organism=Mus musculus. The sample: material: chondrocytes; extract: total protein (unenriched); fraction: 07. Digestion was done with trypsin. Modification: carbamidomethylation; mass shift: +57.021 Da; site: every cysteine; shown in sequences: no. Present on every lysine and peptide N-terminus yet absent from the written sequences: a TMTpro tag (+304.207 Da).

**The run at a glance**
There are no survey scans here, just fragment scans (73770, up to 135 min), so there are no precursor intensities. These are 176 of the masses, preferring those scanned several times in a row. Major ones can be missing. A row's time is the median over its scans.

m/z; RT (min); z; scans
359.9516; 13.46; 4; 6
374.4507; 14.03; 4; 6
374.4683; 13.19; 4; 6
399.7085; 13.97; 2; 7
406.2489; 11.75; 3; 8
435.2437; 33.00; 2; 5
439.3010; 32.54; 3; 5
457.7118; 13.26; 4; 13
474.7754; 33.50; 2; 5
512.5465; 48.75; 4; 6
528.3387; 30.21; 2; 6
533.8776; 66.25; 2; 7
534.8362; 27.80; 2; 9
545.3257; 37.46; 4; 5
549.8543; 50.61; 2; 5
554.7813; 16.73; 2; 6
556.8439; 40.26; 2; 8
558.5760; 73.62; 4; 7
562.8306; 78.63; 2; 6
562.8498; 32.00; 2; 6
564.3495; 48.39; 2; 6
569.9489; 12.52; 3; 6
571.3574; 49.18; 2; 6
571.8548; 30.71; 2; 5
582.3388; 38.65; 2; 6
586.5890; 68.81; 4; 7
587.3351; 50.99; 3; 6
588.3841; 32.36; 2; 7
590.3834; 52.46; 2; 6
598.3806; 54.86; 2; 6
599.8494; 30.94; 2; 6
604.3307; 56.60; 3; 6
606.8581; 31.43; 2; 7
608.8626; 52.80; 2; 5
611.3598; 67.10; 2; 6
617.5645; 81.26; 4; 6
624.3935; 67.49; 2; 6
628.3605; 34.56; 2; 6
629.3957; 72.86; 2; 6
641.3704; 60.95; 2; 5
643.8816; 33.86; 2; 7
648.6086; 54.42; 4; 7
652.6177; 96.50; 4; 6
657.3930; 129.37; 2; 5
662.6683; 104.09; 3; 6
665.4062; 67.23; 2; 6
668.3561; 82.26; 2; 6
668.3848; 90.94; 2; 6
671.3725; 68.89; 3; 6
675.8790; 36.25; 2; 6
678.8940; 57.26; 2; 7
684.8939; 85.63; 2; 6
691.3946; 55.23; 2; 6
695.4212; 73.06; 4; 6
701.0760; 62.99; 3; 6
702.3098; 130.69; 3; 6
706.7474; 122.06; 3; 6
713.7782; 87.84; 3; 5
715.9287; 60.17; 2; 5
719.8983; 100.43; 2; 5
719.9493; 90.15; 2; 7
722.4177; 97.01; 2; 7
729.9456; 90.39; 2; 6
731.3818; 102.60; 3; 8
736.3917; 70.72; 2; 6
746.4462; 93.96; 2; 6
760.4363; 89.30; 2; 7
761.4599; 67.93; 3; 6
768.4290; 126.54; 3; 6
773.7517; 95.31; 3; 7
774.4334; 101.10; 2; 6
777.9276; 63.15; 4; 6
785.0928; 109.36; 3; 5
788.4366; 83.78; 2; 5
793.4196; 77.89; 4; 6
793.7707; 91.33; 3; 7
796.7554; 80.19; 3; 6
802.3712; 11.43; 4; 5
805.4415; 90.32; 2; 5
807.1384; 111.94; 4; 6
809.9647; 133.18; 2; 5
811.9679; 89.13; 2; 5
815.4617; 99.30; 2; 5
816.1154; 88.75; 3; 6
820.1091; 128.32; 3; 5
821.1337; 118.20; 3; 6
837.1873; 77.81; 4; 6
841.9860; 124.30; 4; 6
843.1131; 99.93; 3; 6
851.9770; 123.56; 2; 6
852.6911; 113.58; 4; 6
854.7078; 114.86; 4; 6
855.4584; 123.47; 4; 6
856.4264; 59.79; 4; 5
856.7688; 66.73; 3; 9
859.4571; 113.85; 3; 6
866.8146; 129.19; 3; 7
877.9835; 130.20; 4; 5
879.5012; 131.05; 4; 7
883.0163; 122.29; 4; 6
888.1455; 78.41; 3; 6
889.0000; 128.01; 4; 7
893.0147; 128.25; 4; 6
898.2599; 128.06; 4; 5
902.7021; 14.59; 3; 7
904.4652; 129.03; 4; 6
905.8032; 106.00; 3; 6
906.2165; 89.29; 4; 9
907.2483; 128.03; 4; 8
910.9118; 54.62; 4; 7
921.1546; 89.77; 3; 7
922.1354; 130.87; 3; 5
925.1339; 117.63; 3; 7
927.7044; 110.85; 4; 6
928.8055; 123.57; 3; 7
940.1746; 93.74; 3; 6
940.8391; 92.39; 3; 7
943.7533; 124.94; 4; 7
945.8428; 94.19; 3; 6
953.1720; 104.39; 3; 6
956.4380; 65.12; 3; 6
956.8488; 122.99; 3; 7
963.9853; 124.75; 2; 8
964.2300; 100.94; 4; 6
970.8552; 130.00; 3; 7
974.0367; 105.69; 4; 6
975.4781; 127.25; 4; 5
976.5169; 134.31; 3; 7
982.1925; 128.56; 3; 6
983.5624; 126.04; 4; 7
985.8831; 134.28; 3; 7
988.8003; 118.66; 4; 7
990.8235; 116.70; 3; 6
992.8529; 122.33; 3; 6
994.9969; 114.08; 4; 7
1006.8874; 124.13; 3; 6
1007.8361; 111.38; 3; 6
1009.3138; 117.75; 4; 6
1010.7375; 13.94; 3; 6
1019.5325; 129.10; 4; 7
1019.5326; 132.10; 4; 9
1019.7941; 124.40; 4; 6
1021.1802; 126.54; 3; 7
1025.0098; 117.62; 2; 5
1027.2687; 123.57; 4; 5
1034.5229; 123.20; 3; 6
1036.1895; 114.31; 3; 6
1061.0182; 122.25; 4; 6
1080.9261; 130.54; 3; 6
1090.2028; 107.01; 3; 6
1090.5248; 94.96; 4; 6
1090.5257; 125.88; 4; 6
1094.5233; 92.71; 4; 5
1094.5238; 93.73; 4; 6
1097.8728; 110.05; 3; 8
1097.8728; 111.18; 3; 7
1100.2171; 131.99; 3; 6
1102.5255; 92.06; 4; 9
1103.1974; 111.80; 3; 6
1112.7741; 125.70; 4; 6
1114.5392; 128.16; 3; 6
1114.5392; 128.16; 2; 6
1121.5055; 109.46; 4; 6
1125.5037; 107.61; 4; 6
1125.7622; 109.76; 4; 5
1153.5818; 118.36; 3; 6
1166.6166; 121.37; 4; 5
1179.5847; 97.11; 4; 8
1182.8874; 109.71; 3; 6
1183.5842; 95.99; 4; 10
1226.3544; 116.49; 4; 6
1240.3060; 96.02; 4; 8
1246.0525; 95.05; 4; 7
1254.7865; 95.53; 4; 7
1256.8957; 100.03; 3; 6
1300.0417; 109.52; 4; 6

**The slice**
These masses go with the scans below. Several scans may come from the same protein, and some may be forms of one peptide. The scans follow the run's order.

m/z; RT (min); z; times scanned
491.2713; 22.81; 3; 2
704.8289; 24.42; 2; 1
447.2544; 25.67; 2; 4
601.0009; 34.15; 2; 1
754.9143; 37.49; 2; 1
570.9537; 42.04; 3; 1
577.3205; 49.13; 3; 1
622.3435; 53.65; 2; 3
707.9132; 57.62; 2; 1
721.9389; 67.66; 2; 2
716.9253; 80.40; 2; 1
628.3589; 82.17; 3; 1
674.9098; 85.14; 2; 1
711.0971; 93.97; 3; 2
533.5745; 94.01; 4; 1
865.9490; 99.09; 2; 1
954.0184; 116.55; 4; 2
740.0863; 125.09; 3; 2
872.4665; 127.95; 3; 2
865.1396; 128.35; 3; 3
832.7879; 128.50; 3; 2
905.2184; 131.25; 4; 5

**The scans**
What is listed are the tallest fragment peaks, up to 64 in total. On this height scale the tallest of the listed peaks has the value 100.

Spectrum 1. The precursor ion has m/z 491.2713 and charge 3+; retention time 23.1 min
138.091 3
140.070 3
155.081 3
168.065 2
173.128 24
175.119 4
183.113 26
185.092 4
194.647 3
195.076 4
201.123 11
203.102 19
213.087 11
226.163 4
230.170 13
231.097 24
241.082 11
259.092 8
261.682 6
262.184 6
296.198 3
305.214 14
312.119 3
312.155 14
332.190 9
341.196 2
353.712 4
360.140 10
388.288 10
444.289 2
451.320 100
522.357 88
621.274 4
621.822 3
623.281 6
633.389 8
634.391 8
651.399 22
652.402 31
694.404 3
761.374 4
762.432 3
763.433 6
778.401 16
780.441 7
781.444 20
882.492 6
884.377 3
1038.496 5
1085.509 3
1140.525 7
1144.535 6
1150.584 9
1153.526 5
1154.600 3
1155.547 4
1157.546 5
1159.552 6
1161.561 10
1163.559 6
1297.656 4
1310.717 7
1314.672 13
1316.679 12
Ranking: {"RSDDNEK": "85%"}
Protein: Adenylate kinase 2, mitochondrial (Ak2, Q9WTP6)
Assignments:
| m/z | ion |
|---|---|
| 451.320 | y1 |
| 226.163 | y1++ |
| 694.404 | y3 |
| 332.190 | b3++ |
| 778.401 | b4 |
| 761.374 | b4-NH3 |
| 305.214 | cleaved tag |

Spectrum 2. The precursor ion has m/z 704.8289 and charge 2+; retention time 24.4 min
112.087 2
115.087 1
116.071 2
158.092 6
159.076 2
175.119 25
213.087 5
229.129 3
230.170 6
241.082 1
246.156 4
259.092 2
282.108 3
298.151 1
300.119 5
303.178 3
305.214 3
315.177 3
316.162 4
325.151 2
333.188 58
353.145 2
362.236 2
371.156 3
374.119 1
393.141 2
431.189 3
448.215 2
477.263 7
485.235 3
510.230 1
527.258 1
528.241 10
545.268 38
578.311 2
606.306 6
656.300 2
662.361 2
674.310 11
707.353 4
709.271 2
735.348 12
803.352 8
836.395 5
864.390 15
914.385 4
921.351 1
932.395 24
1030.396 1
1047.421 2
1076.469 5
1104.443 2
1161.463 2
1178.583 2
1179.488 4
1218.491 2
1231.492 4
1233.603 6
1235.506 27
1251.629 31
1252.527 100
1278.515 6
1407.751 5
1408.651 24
Ranking: {"GDEEEPDSAR": "99%"}
Protein: PRKC apoptosis WT1 regulator protein (Pawr, Q925B0)
Assignments:
| m/z | ion |
|---|---|
| 175.119 | y1 |
| 246.156 | y2 |
| 333.188 | y3 |
| 448.215 | y4 |
| 545.268 | y5 |
| 674.310 | y6 |
| 803.352 | y7 |
| 932.395 | y8 |
| 1047.421 | y9 |
| 362.236 | b1 |
| 477.263 | b2 |
| 606.306 | b3 |
| 735.348 | b4 |
| 864.390 | b5 |
| 1076.469 | b7 |
| 158.092 | y1-NH3 |
| 229.129 | y2-NH3 |
| 315.177 | y3-H2O |
| 316.162 | y3-NH3 |
| 431.189 | y4-NH3 |
| 527.258 | y5-H2O |
| 528.241 | y5-NH3 |
| 656.300 | y6-H2O |
| 914.385 | y8-H2O |
| 1030.396 | y9-NH3 |
| 578.311 | a3 |
| 707.353 | a4 |
| 836.395 | a5 |
| 1408.651 | p |
| 159.076 | int SA |
| 213.087 | int PD |
| 241.082 | int EE-H2O |
| 259.092 | int EE |
| 282.108 | int PDS-H2O |
| 300.119 | int PDS |
| 371.156 | int PDSA |
| 374.119 | int DEE |
| 112.087 | R-NH3 immonium |
| 305.214 | cleaved tag |

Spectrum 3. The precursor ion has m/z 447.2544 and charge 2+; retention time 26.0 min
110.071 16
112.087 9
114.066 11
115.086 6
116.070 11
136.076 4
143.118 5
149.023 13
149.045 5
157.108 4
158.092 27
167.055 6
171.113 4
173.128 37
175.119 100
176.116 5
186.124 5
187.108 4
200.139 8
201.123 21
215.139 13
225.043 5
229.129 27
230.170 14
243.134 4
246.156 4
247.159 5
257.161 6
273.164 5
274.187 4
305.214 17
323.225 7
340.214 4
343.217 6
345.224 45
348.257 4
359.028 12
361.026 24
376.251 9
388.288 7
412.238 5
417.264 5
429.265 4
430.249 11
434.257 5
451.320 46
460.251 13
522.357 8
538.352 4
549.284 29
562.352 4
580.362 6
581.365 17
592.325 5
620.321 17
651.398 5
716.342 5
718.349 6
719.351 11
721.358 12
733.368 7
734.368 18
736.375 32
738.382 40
Ranking: unidentified

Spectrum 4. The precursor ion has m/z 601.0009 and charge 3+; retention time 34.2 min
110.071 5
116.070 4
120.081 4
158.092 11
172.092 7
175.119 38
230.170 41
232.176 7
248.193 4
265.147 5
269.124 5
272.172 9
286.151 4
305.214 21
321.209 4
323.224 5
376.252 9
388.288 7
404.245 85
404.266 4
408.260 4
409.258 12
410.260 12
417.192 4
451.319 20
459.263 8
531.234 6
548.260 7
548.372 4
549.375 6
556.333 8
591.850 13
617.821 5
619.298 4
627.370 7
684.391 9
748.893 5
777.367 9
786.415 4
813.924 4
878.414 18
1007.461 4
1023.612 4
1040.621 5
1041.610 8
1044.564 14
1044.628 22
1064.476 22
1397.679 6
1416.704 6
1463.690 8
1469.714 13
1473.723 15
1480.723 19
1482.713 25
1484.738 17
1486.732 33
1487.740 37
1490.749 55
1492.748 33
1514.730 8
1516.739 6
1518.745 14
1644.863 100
Ranking: {"KGETSAANMQR": "99%"}
Protein: DNA ligase (Lig1, Q3U4X8)
Assignments:
| m/z | ion |
|---|---|
| 175.119 | y1 |
| 548.260 | y4 |
| 619.298 | y5 |
| 777.367 | y7 |
| 878.414 | y8 |
| 1007.461 | y9 |
| 1064.476 | y10 |
| 556.333 | b5++ |
| 591.850 | b6++ |
| 627.370 | b7++ |
| 684.391 | b8++ |
| 158.092 | y1-NH3 |
| 286.151 | y2-NH3 |
| 417.192 | y3-NH3 |
| 531.234 | y4-NH3 |
| 305.214 | cleaved tag |

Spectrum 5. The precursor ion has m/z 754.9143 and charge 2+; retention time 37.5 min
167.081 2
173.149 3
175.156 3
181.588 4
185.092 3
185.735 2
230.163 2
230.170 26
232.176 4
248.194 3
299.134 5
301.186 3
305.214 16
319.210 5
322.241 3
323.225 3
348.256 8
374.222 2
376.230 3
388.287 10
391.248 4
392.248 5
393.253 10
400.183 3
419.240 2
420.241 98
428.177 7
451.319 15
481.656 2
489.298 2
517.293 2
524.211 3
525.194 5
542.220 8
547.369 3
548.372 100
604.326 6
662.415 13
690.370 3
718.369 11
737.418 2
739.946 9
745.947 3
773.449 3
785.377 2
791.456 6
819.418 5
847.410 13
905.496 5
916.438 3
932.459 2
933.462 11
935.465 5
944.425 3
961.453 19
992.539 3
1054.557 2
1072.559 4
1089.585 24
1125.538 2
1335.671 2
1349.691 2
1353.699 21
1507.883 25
Ranking: {"DPSNENPK": "99%"}
Protein: Antiviral innate immune response receptor RIG-I (Rigi, Q6Q899)
Assignments:
| m/z | ion |
|---|---|
| 451.319 | y1 |
| 548.372 | y2 |
| 662.415 | y3 |
| 791.456 | y4 |
| 905.496 | y5 |
| 992.539 | y6 |
| 1089.585 | y7 |
| 420.241 | b1 |
| 517.293 | b2 |
| 604.326 | b3 |
| 718.369 | b4 |
| 847.410 | b5 |
| 961.453 | b6 |
| 773.449 | y4-H2O |
| 1072.559 | y7-NH3 |
| 944.425 | b6-NH3 |
| 392.248 | a1 |
| 489.298 | a2 |
| 690.370 | a4 |
| 819.418 | a5 |
| 933.462 | a6 |
| 167.081 | int PS-H2O |
| 185.092 | int PS |
| 299.134 | int PSN |
| 428.177 | int PSNE |
| 542.220 | int PSNEN |
| 305.214 | cleaved tag |

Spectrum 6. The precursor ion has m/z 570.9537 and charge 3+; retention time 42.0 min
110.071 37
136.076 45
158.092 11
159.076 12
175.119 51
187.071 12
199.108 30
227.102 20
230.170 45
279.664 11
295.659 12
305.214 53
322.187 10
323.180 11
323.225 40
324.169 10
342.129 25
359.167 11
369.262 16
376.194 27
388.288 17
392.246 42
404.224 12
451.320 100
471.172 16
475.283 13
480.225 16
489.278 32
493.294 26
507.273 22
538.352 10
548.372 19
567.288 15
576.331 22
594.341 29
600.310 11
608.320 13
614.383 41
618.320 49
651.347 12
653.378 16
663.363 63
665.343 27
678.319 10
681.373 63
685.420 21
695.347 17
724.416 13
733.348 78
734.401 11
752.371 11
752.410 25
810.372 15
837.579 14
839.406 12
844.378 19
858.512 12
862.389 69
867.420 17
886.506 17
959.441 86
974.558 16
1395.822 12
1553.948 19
Ranking: {"STTSAPEDEISNR": "99%"}
Protein: PRKC apoptosis WT1 regulator protein (Pawr, Q925B0)
Assignments:
| m/z | ion |
|---|---|
| 175.119 | y1 |
| 376.194 | y3 |
| 489.278 | y4 |
| 618.320 | y5 |
| 733.348 | y6 |
| 862.389 | y7 |
| 959.441 | y8 |
| 480.225 | y8++ |
| 392.246 | b1 |
| 493.294 | b2 |
| 594.341 | b3 |
| 681.373 | b4 |
| 752.410 | b5 |
| 158.092 | y1-NH3 |
| 359.167 | y3-NH3 |
| 600.310 | y5-H2O |
| 844.378 | y7-H2O |
| 475.283 | b2-H2O |
| 576.331 | b3-H2O |
| 663.363 | b4-H2O |
| 734.401 | b5-H2O |
| 653.378 | a4 |
| 724.416 | a5 |
| 159.076 | int SA |
| 199.108 | int PE-CO |
| 227.102 | int PE |
| 342.129 | int PED |
| 471.172 | int PEDE |
| 305.214 | cleaved tag |

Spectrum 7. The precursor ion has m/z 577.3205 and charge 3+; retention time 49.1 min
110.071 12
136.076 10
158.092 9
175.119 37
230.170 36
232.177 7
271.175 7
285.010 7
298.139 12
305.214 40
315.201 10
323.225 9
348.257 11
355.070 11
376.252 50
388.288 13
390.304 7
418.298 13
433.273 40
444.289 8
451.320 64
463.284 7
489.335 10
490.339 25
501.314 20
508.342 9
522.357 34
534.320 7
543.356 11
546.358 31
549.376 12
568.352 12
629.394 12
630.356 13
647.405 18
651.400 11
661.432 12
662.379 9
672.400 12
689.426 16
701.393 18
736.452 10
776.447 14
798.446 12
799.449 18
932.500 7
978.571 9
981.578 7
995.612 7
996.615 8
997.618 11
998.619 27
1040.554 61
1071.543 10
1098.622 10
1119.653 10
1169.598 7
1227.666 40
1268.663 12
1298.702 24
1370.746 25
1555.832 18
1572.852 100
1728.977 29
Ranking: {"QLTESSEEAK": "99%"}
Protein: Nuclear autoantigenic sperm protein (Nasp, Q99MD9)
Assignments:
| m/z | ion |
|---|---|
| 451.320 | y1 |
| 522.357 | y2 |
| 651.400 | y3 |
| 433.273 | b1 |
| 546.358 | b2 |
| 647.405 | b3 |
| 776.447 | b4 |
| 629.394 | b3-H2O |
| 932.500 | b6-H2O |
| 305.214 | cleaved tag |
Apparently also in the isolation window: RVEPGSPAEAAALR/3 at m/z 576.66, with y1 175.119, y5 501.314, y6 630.356, b3 689.426, y7 701.393, y8 798.446, b8 1098.622, b9 1227.666, b10 1298.702

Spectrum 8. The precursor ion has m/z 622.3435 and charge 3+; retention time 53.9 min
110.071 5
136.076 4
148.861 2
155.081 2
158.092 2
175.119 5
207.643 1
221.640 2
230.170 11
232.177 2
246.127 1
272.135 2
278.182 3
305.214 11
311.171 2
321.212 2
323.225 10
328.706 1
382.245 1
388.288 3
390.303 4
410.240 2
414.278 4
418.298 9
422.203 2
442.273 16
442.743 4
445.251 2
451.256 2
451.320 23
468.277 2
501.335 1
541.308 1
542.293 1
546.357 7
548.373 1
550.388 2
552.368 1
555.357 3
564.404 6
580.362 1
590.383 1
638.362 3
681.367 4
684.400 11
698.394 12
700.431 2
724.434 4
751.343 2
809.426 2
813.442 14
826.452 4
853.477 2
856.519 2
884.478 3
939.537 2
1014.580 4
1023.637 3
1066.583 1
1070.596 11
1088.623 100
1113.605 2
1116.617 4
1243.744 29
Ranking: {"HLEEAQECLK": "99%"}
Protein: Centromere/kinetochore protein zw10 homolog (Zw10, O54692)
Assignments:
| m/z | ion |
|---|---|
| 451.320 | y1 |
| 564.404 | y2 |
| 724.434 | y3 |
| 853.477 | y4 |
| 442.273 | b1 |
| 221.640 | b1++ |
| 555.357 | b2 |
| 278.182 | b2++ |
| 684.400 | b3 |
| 813.442 | b4 |
| 884.478 | b5 |
| 442.743 | b5++ |
| 414.278 | a1 |
| 110.071 | H immonium |
| 305.214 | cleaved tag |

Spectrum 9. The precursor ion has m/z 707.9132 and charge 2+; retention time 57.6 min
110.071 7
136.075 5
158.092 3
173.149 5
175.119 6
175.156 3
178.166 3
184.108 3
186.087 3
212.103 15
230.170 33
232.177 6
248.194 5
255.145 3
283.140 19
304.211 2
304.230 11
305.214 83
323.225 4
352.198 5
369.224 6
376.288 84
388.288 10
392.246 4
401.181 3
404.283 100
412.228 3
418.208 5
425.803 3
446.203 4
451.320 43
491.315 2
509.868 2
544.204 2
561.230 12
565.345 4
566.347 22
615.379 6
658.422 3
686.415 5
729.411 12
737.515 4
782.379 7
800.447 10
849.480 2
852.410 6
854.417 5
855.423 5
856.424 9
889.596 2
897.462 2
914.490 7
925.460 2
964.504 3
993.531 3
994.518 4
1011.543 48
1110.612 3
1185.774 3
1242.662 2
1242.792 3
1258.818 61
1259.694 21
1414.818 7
Ranking: {"VPNAYDK": "99%"}
Protein: Adapter molecule crk (Crk, Q64010)
Assignments:
| m/z | ion |
|---|---|
| 451.320 | y1 |
| 566.347 | y2 |
| 729.411 | y3 |
| 800.447 | y4 |
| 914.490 | y5 |
| 1011.543 | y6 |
| 404.283 | b1 |
| 615.379 | b3 |
| 686.415 | b4 |
| 849.480 | b5 |
| 964.504 | b6 |
| 897.462 | y5-NH3 |
| 993.531 | y6-H2O |
| 994.518 | y6-NH3 |
| 376.288 | a1 |
| 658.422 | a4 |
| 1414.818 | p |
| 158.092 | int NA-CO |
| 184.108 | int PN-CO |
| 186.087 | int NA |
| 212.103 | int PN |
| 283.140 | int PNA |
| 446.203 | int PNAY |
| 561.230 | int PNAYD |
| 136.075 | Y immonium |
| 305.214 | cleaved tag |

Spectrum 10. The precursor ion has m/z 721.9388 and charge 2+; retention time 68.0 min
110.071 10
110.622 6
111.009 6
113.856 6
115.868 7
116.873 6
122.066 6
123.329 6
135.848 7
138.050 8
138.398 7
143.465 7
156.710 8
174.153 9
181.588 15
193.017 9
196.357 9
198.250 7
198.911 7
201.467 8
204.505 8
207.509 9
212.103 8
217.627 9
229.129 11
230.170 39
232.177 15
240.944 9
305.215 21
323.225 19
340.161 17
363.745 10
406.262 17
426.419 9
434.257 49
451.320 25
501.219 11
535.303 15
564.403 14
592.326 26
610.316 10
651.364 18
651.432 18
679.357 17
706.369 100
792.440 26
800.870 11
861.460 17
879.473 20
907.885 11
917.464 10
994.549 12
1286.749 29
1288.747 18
Ranking: {"ETGSLSLK": "99%"}
Protein: Serine/threonine-protein kinase 10 (Stk10, O55098)
Assignments:
| m/z | ion |
|---|---|
| 451.320 | y1 |
| 564.403 | y2 |
| 651.432 | y3 |
| 434.257 | b1 |
| 535.303 | b2 |
| 592.326 | b3 |
| 679.357 | b4 |
| 792.440 | b5 |
| 879.473 | b6 |
| 861.460 | b6-H2O |
| 406.262 | a1 |
| 651.364 | a4 |
| 305.215 | cleaved tag |

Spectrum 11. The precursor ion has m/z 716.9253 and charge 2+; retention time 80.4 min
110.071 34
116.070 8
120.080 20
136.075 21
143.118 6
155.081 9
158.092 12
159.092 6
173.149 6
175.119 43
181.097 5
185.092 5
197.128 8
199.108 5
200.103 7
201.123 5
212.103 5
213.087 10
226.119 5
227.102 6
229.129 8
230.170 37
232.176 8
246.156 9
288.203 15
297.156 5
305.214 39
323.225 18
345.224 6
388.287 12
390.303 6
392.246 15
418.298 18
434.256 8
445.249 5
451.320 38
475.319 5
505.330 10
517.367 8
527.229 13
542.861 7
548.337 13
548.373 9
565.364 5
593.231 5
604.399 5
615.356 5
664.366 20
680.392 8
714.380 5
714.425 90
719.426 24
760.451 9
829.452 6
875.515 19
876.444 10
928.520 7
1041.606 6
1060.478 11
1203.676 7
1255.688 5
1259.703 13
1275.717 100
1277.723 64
Ranking: {"SIVDVGLAQAR": "99%"}
Protein: SPRY domain containing 3 (Spryd3, E9Q9B3)
Assignments:
| m/z | ion |
|---|---|
| 175.119 | y1 |
| 246.156 | y2 |
| 445.249 | y4 |
| 615.356 | y6 |
| 714.425 | y7 |
| 829.452 | y8 |
| 928.520 | y9 |
| 1041.606 | y10 |
| 392.246 | b1 |
| 505.330 | b2 |
| 604.399 | b3 |
| 719.426 | b4 |
| 875.515 | b6 |
| 158.092 | y1-NH3 |
| 229.129 | y2-NH3 |
| 305.214 | cleaved tag |

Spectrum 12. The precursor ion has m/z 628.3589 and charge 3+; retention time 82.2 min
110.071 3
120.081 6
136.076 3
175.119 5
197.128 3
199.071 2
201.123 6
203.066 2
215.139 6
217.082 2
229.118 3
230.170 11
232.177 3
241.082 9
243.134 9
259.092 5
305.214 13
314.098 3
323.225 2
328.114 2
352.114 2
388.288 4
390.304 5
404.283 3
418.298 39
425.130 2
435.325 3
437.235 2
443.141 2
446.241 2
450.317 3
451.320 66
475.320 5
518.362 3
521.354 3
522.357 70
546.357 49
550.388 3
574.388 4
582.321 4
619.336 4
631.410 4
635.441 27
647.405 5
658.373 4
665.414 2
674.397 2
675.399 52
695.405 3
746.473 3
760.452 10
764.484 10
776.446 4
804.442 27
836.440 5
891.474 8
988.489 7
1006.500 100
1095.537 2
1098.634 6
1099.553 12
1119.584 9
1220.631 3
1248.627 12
Ranking: {"LQEESDLELAK": "99%"}
Protein: Eukaryotic translation initiation factor 3 subunit J-A (Eif3j1, Q3UGC7) (or a close relative)
Assignments:
| m/z | ion |
|---|---|
| 451.320 | y1 |
| 522.357 | y2 |
| 635.441 | y3 |
| 764.484 | y4 |
| 418.298 | b1 |
| 546.357 | b2 |
| 675.399 | b3 |
| 804.442 | b4 |
| 891.474 | b5 |
| 1006.500 | b6 |
| 1119.584 | b7 |
| 1248.627 | b8 |
| 746.473 | y4-H2O |
| 658.373 | b3-NH3 |
| 988.489 | b6-H2O |
| 390.304 | a1 |
| 518.362 | a2 |
| 647.405 | a3 |
| 776.446 | a4 |
| 1220.631 | a8 |
| 199.071 | int ES-H2O |
| 201.123 | int DL-CO |
| 203.066 | int SD |
| 215.139 | int LE-CO |
| 217.082 | int ES |
| 229.118 | int DL |
| 241.082 | int EE-H2O |
| 243.134 | int LE |
| 259.092 | int EE |
| 305.214 | cleaved tag |

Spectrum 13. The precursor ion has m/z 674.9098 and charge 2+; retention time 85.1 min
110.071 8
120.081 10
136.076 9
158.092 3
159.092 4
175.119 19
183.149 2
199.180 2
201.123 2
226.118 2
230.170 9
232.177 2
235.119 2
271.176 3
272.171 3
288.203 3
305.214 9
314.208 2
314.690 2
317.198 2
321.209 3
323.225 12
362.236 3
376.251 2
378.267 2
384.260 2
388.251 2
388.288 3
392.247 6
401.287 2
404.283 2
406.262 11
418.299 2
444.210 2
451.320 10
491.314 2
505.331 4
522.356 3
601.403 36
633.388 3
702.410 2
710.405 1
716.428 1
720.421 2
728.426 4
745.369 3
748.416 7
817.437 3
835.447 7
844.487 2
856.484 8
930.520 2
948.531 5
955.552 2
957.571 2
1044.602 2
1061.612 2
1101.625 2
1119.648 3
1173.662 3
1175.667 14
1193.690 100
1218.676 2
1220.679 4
Ranking: {"SIQDSLLIR": "99%"}
Protein: Adenylate kinase 2, mitochondrial (Ak2, Q9WTP6)
Assignments:
| m/z | ion |
|---|---|
| 175.119 | y1 |
| 288.203 | y2 |
| 401.287 | y3 |
| 601.403 | y5 |
| 716.428 | y6 |
| 844.487 | y7 |
| 957.571 | y8 |
| 392.247 | b1 |
| 505.331 | b2 |
| 633.388 | b3 |
| 748.416 | b4 |
| 835.447 | b5 |
| 948.531 | b6 |
| 1061.612 | b7 |
| 158.092 | y1-NH3 |
| 271.176 | y2-NH3 |
| 384.260 | y3-NH3 |
| 817.437 | b5-H2O |
| 930.520 | b6-H2O |
| 720.421 | a4 |
| 314.208 | int SLL |
| 444.210 | int IQDS |
| 305.214 | cleaved tag |

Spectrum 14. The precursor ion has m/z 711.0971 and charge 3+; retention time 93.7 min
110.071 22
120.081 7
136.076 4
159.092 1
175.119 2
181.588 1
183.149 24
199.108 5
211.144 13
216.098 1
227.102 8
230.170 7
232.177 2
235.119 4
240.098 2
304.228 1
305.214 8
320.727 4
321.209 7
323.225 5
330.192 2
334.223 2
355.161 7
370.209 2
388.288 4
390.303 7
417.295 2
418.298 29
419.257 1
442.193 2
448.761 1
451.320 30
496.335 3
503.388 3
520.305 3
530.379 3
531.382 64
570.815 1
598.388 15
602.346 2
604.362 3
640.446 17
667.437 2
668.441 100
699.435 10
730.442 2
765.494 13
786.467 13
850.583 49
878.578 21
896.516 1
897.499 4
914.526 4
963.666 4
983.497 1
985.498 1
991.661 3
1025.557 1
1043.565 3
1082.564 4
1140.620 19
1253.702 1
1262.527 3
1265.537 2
Ranking: {"LLHPIIPEQSTFK": "99%"}
Protein: Protein SGT1 homolog (Sugt1, Q9CX34)
Assignments:
| m/z | ion |
|---|---|
| 451.320 | y1 |
| 598.388 | y2 |
| 699.435 | y3 |
| 786.467 | y4 |
| 914.526 | y5 |
| 1043.565 | y6 |
| 1140.620 | y7 |
| 570.815 | y7++ |
| 1253.702 | y8 |
| 418.298 | b1 |
| 531.382 | b2 |
| 668.441 | b3 |
| 765.494 | b4 |
| 878.578 | b5 |
| 991.661 | b6 |
| 496.335 | b6++ |
| 896.516 | y5-H2O |
| 897.499 | y5-NH3 |
| 448.761 | y5-H2O++ |
| 1025.557 | y6-H2O |
| 390.303 | a1 |
| 503.388 | a2 |
| 640.446 | a3 |
| 850.583 | a5 |
| 963.666 | a6 |
| 183.149 | int PI-CO |
| 199.108 | int PE-CO |
| 211.144 | int PI |
| 216.098 | int QS |
| 227.102 | int PE |
| 235.119 | int HP |
| 355.161 | int PEQ |
| 442.193 | int PEQS |
| 110.071 | H immonium |
| 120.081 | F immonium |
| 305.214 | cleaved tag |

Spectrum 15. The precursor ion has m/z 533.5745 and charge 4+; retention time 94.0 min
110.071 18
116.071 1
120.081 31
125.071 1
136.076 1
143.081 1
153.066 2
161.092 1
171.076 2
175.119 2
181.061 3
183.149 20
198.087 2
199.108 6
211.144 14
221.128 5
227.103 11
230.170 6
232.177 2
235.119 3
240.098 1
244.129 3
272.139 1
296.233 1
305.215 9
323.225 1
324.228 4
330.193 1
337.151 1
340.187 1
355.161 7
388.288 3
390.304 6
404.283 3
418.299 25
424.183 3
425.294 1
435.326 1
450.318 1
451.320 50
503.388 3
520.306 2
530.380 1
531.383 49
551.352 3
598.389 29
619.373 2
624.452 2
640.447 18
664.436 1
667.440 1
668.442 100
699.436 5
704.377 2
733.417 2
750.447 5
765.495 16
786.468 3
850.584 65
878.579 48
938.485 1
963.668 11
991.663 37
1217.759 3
The same neutral mass as scan 14, in a different charge state and at about the same time. Recurring here: that scan's b3, b4, b5, b6, y1, y2, y3 and y4.
Ranking: {"LLHPIIPEQSTFK": "99%"}
Protein: Protein SGT1 homolog (Sugt1, Q9CX34)
Assignments:
| m/z | ion |
|---|---|
| 451.320 | y1 |
| 598.389 | y2 |
| 699.436 | y3 |
| 786.468 | y4 |
| 418.299 | b1 |
| 531.383 | b2 |
| 668.442 | b3 |
| 765.495 | b4 |
| 878.579 | b5 |
| 991.663 | b6 |
| 1217.759 | b8 |
| 390.304 | a1 |
| 503.388 | a2 |
| 640.447 | a3 |
| 850.584 | a5 |
| 963.668 | a6 |
| 183.149 | int PI-CO |
| 199.108 | int PE-CO |
| 211.144 | int PI |
| 227.103 | int PE |
| 235.119 | int HP |
| 324.228 | int PII |
| 337.151 | int PEQ-H2O |
| 340.187 | int IPE |
| 355.161 | int PEQ |
| 110.071 | H immonium |
| 120.081 | F immonium |
| 305.215 | cleaved tag |

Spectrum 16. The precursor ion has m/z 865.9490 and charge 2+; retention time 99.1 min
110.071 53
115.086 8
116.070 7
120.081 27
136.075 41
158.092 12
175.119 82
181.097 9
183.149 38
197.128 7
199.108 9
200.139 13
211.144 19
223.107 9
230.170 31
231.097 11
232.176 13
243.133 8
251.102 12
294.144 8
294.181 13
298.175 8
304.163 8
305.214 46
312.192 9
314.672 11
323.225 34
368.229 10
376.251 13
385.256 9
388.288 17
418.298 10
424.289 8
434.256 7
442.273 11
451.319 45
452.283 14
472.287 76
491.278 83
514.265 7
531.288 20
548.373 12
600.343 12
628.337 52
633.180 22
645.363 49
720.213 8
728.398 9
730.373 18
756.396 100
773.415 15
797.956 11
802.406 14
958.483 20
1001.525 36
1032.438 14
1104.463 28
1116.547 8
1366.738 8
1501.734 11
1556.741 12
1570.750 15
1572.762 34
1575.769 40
Ranking: {"FYDVELENLER": "99%"}
Protein: Serine/threonine-protein kinase 10 (Stk10, O55098)
Assignments:
| m/z | ion |
|---|---|
| 175.119 | y1 |
| 304.163 | y2 |
| 531.288 | y4 |
| 773.415 | y6 |
| 1001.525 | y8 |
| 1116.547 | y9 |
| 452.283 | b1 |
| 730.373 | b3 |
| 958.483 | b5 |
| 158.092 | y1-NH3 |
| 514.265 | y4-NH3 |
| 424.289 | a1 |
| 120.081 | F immonium |
| 136.075 | Y immonium |
| 305.214 | cleaved tag |

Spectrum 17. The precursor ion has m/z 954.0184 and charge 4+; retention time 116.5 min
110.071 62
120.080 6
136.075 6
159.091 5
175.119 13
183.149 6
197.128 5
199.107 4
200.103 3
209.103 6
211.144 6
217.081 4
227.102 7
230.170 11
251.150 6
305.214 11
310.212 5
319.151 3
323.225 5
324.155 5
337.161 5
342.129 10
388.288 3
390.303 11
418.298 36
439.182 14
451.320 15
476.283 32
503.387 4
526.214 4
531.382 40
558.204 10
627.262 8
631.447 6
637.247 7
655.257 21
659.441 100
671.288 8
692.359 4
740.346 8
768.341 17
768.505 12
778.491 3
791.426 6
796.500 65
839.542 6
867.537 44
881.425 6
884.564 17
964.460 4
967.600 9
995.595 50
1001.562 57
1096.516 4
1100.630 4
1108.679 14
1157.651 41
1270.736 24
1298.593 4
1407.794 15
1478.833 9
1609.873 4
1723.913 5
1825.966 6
Ranking: {"LIQHAQIPPEDSEIITNMAHLGVPIVTDSTLR": "99%"}
Protein: Syntaxin-binding protein 1 (Stxbp1, O08599)
Assignments:
| m/z | ion |
|---|---|
| 175.119 | y1 |
| 476.283 | y4 |
| 692.359 | y6 |
| 791.426 | y7 |
| 1001.562 | y9 |
| 1100.630 | y10 |
| 1157.651 | y11 |
| 1270.736 | y12 |
| 1407.794 | y13 |
| 1478.833 | y14 |
| 1609.873 | y15 |
| 1723.913 | y16 |
| 418.298 | b1 |
| 531.382 | b2 |
| 659.441 | b3 |
| 796.500 | b4 |
| 867.537 | b5 |
| 995.595 | b6 |
| 1108.679 | b7 |
| 778.491 | b4-H2O |
| 390.303 | a1 |
| 503.387 | a2 |
| 631.447 | a3 |
| 768.505 | a4 |
| 839.542 | a5 |
| 967.600 | a6 |
| 183.149 | int IP-CO |
| 197.128 | int VP |
| 199.107 | int PE-CO |
| 200.103 | int AQ |
| 209.103 | int HA |
| 211.144 | int IP |
| 217.081 | int SE |
| 227.102 | int PE |
| 251.150 | int HL |
| 310.212 | int VPI |
| 324.155 | int PPE |
| 337.161 | int QHA |
| 342.129 | int PED |
| 439.182 | int PPED |
| 526.214 | int PPEDS |
| 558.204 | int PEDSE |
| 655.257 | int PPEDSE |
| 671.288 | int PEDSEI |
| 110.071 | H immonium |
| 305.214 | cleaved tag |

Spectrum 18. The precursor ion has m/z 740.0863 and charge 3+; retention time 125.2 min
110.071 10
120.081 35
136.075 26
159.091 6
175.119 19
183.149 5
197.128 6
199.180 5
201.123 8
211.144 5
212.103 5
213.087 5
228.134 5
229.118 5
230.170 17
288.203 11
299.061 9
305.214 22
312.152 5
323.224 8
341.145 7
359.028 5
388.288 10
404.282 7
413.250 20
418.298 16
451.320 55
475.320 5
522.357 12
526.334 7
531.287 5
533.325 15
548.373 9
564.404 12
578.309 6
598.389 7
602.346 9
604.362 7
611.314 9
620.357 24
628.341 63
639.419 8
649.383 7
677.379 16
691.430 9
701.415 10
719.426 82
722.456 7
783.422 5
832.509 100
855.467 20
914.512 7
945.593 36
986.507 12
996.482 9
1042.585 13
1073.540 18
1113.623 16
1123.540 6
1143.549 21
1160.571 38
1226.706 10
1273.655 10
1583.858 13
Ranking: {"LDSVLLLSSMNLPGGELR": "99%"}
Protein: Exosome complex component RRP4 (Exosc2, Q8VBV3)
Assignments:
| m/z | ion |
|---|---|
| 175.119 | y1 |
| 288.203 | y2 |
| 531.287 | y5 |
| 628.341 | y6 |
| 855.467 | y8 |
| 986.507 | y9 |
| 1073.540 | y10 |
| 1160.571 | y11 |
| 1273.655 | y12 |
| 418.298 | b1 |
| 533.325 | b2 |
| 620.357 | b3 |
| 719.426 | b4 |
| 832.509 | b5 |
| 945.593 | b6 |
| 611.314 | y6-NH3 |
| 1143.549 | y11-NH3 |
| 602.346 | b3-H2O |
| 701.415 | b4-H2O |
| 691.430 | a4 |
| 183.149 | int LP-CO |
| 201.123 | int LS |
| 211.144 | int LP |
| 212.103 | int PGG |
| 228.134 | int NL |
| 341.145 | int PGGE |
| 305.214 | cleaved tag |

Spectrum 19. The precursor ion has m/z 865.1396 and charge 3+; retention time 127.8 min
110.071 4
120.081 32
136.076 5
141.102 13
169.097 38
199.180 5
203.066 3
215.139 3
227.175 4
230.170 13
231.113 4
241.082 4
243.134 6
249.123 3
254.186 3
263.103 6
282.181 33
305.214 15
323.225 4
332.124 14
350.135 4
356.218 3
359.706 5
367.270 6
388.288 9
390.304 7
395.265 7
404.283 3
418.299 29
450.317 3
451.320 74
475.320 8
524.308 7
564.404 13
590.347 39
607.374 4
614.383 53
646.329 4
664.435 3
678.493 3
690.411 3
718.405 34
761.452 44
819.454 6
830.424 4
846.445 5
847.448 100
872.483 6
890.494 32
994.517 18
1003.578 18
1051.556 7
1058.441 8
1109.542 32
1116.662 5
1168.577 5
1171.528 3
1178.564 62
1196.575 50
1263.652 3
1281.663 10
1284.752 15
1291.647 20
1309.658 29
Ranking: {"IGDQEFDSLPALLEFYK": "99%"}
Protein: Adapter molecule crk (Crk, Q64010)
Assignments:
| m/z | ion |
|---|---|
| 451.320 | y1 |
| 614.383 | y2 |
| 761.452 | y3 |
| 890.494 | y4 |
| 1003.578 | y5 |
| 1116.662 | y6 |
| 1284.752 | y8 |
| 418.299 | b1 |
| 475.320 | b2 |
| 590.347 | b3 |
| 718.405 | b4 |
| 847.448 | b5 |
| 994.517 | b6 |
| 1109.542 | b7 |
| 1196.575 | b8 |
| 1309.658 | b9 |
| 872.483 | y4-H2O |
| 690.411 | y9-H2O++ |
| 830.424 | b5-NH3 |
| 1178.564 | b8-H2O |
| 1291.647 | b9-H2O |
| 390.304 | a1 |
| 819.454 | a5 |
| 1168.577 | a8 |
| 1281.663 | a9 |
| 141.102 | int PA-CO |
| 169.097 | int PA |
| 199.180 | int LL-CO |
| 203.066 | int DS |
| 215.139 | int LE-CO |
| 227.175 | int LL |
| 243.134 | int LE |
| 263.103 | int FD |
| 282.181 | int LPA |
| 332.124 | int FDS-H2O |
| 350.135 | int FDS |
| 356.218 | int LLE |
| 395.265 | int LPAL |
| 524.308 | int PALLE |
| 120.081 | F immonium |
| 136.076 | Y immonium |
| 305.214 | cleaved tag |

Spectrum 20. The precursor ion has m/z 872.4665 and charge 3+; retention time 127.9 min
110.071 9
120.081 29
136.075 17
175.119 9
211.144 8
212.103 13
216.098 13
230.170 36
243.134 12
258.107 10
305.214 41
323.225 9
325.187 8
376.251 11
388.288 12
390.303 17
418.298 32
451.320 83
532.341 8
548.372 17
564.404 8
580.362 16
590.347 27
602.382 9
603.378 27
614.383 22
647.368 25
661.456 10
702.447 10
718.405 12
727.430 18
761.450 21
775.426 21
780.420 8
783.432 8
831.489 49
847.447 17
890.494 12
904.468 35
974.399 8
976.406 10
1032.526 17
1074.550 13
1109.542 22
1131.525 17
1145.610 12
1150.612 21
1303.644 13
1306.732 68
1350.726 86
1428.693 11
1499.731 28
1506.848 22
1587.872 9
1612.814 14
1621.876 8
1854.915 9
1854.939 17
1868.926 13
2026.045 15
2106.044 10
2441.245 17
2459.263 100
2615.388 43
Ranking: unidentified

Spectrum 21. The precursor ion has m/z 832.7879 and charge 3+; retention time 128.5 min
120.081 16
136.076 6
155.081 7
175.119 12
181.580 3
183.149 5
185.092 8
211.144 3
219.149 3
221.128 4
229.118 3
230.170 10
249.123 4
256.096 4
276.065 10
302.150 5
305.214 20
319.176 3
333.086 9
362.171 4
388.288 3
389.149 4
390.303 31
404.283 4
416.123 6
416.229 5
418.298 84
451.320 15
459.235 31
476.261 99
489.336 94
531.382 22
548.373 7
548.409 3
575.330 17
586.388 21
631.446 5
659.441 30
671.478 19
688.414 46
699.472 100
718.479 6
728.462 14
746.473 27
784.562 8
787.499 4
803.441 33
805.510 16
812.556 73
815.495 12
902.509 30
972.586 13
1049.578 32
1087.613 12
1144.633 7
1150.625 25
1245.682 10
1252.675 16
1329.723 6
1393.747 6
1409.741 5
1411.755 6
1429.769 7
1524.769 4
Ranking: {"LAPILCDGTTTFVDLVPGFR": "99%"}
Protein: Centromere/kinetochore protein zw10 homolog (Zw10, O54692)
Assignments:
| m/z | ion |
|---|---|
| 175.119 | y1 |
| 476.261 | y4 |
| 575.330 | y5 |
| 688.414 | y6 |
| 803.441 | y7 |
| 902.509 | y8 |
| 1049.578 | y9 |
| 1150.625 | y10 |
| 1409.741 | y13 |
| 1524.769 | y14 |
| 418.298 | b1 |
| 489.336 | b2 |
| 586.388 | b3 |
| 699.472 | b4 |
| 812.556 | b5 |
| 972.586 | b6 |
| 1087.613 | b7 |
| 1144.633 | b8 |
| 1245.682 | b9 |
| 459.235 | y4-NH3 |
| 1429.769 | b11-H2O |
| 390.303 | a1 |
| 671.478 | a4 |
| 784.562 | a5 |
| 155.081 | int PG |
| 183.149 | int PI-CO |
| 211.144 | int PI |
| 221.128 | int TF-CO |
| 229.118 | int DL |
| 249.123 | int TF |
| 276.065 | int CD |
| 302.150 | int PGF |
| 333.086 | int CDG |
| 362.171 | int FVD |
| 389.149 | int LCD |
| 120.081 | F immonium |
| 305.214 | cleaved tag |

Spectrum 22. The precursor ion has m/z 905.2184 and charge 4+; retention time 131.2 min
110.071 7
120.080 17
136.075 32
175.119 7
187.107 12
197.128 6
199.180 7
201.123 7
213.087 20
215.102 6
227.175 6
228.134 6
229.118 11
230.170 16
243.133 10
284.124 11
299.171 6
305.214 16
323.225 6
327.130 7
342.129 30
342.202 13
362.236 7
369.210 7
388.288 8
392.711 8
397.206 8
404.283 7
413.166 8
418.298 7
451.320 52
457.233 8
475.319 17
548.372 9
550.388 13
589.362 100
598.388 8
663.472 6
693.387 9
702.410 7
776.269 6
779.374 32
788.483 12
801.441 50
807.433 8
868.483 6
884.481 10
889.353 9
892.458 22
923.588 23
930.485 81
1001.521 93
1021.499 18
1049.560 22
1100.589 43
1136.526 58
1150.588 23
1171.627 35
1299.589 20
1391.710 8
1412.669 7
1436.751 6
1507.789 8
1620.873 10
Ranking: {"SEEELEDYIVEIEILATCDHPYIVK isolated at M+2": "90%"}
Protein: Serine/threonine-protein kinase 10 (Stk10, O55098)
Assignments:
| m/z | ion |
|---|---|
| 451.320 | y1 |
| 550.388 | y2 |
| 663.472 | y3 |
| 923.588 | y5 |
| 1436.751 | y9 |
| 1507.789 | y10 |
| 1620.873 | y11 |
| 779.374 | b4 |
| 892.458 | b5 |
| 1021.499 | b6 |
| 1136.526 | b7 |
| 1299.589 | b8 |
| 1412.669 | b9 |
| 342.202 | int IVE |
| 110.071 | H immonium |
| 136.075 | Y immonium |
| 305.214 | cleaved tag |

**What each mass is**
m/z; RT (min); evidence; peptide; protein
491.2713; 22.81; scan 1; RSDDNEK; Ak2
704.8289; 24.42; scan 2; GDEEEPDSAR; Pawr
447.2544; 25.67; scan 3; unassigned; -
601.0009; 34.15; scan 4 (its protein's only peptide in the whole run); KGETSAANMQR; Lig1 (rests on one peptide)
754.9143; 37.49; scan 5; DPSNENPK; Rigi
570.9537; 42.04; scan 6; STTSAPEDEISNR; Pawr
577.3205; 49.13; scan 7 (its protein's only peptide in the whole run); QLTESSEEAK; Nasp (rests on one peptide)
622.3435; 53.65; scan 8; HLEEAQECLK; Zw10
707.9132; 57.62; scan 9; VPNAYDK; Crk
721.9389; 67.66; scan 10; ETGSLSLK; Stk10
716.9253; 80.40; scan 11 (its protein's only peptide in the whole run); SIVDVGLAQAR; Spryd3 (rests on one peptide)
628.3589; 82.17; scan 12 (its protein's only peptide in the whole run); LQEESDLELAK; Eif3j1 (or a close relative) (rests on one peptide)
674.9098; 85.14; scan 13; SIQDSLLIR; Ak2
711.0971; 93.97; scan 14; LLHPIIPEQSTFK; Sugt1
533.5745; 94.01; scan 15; LLHPIIPEQSTFK; Sugt1
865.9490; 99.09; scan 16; FYDVELENLER; Stk10
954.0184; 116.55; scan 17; LIQHAQIPPEDSEIITNMAHLGVPIVTDSTLR; Stxbp1
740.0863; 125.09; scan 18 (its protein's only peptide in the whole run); LDSVLLLSSMNLPGGELR; Exosc2 (rests on one peptide)
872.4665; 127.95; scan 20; unassigned; -
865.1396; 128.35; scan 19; IGDQEFDSLPALLEFYK; Crk
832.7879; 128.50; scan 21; LAPILCDGTTTFVDLVPGFR; Zw10
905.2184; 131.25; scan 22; SEEELEDYIVEIEILATCDHPYIVK isolated at M+2; Stk10

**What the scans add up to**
- Scans 1 and 13: 2 peptides of Adenylate kinase 2, mitochondrial (Ak2, Q9WTP6). These scans cover residues 129-137 and 175-181 of its 239 residues.
- Scans 2 and 6: 2 peptides of PRKC apoptosis WT1 regulator protein (Pawr, Q925B0). These scans cover residues 118-127 and 221-233 of its 333 residues.
- Scans 8 and 21: 2 peptides of Centromere/kinetochore protein zw10 homolog (Zw10, O54692). These scans cover residues 137-146 and 563-582 of its 779 residues.
- Scans 9 and 19: 2 peptides of Adapter molecule crk (Crk, Q64010). These scans cover residues 89-105 and 247-253 of its 304 residues.
- Scans 10, 16 and 22: 3 peptides of Serine/threonine-protein kinase 10 (Stk10, O55098). These scans cover residues 71-95, 510-517 and 607-617 of its 966 residues.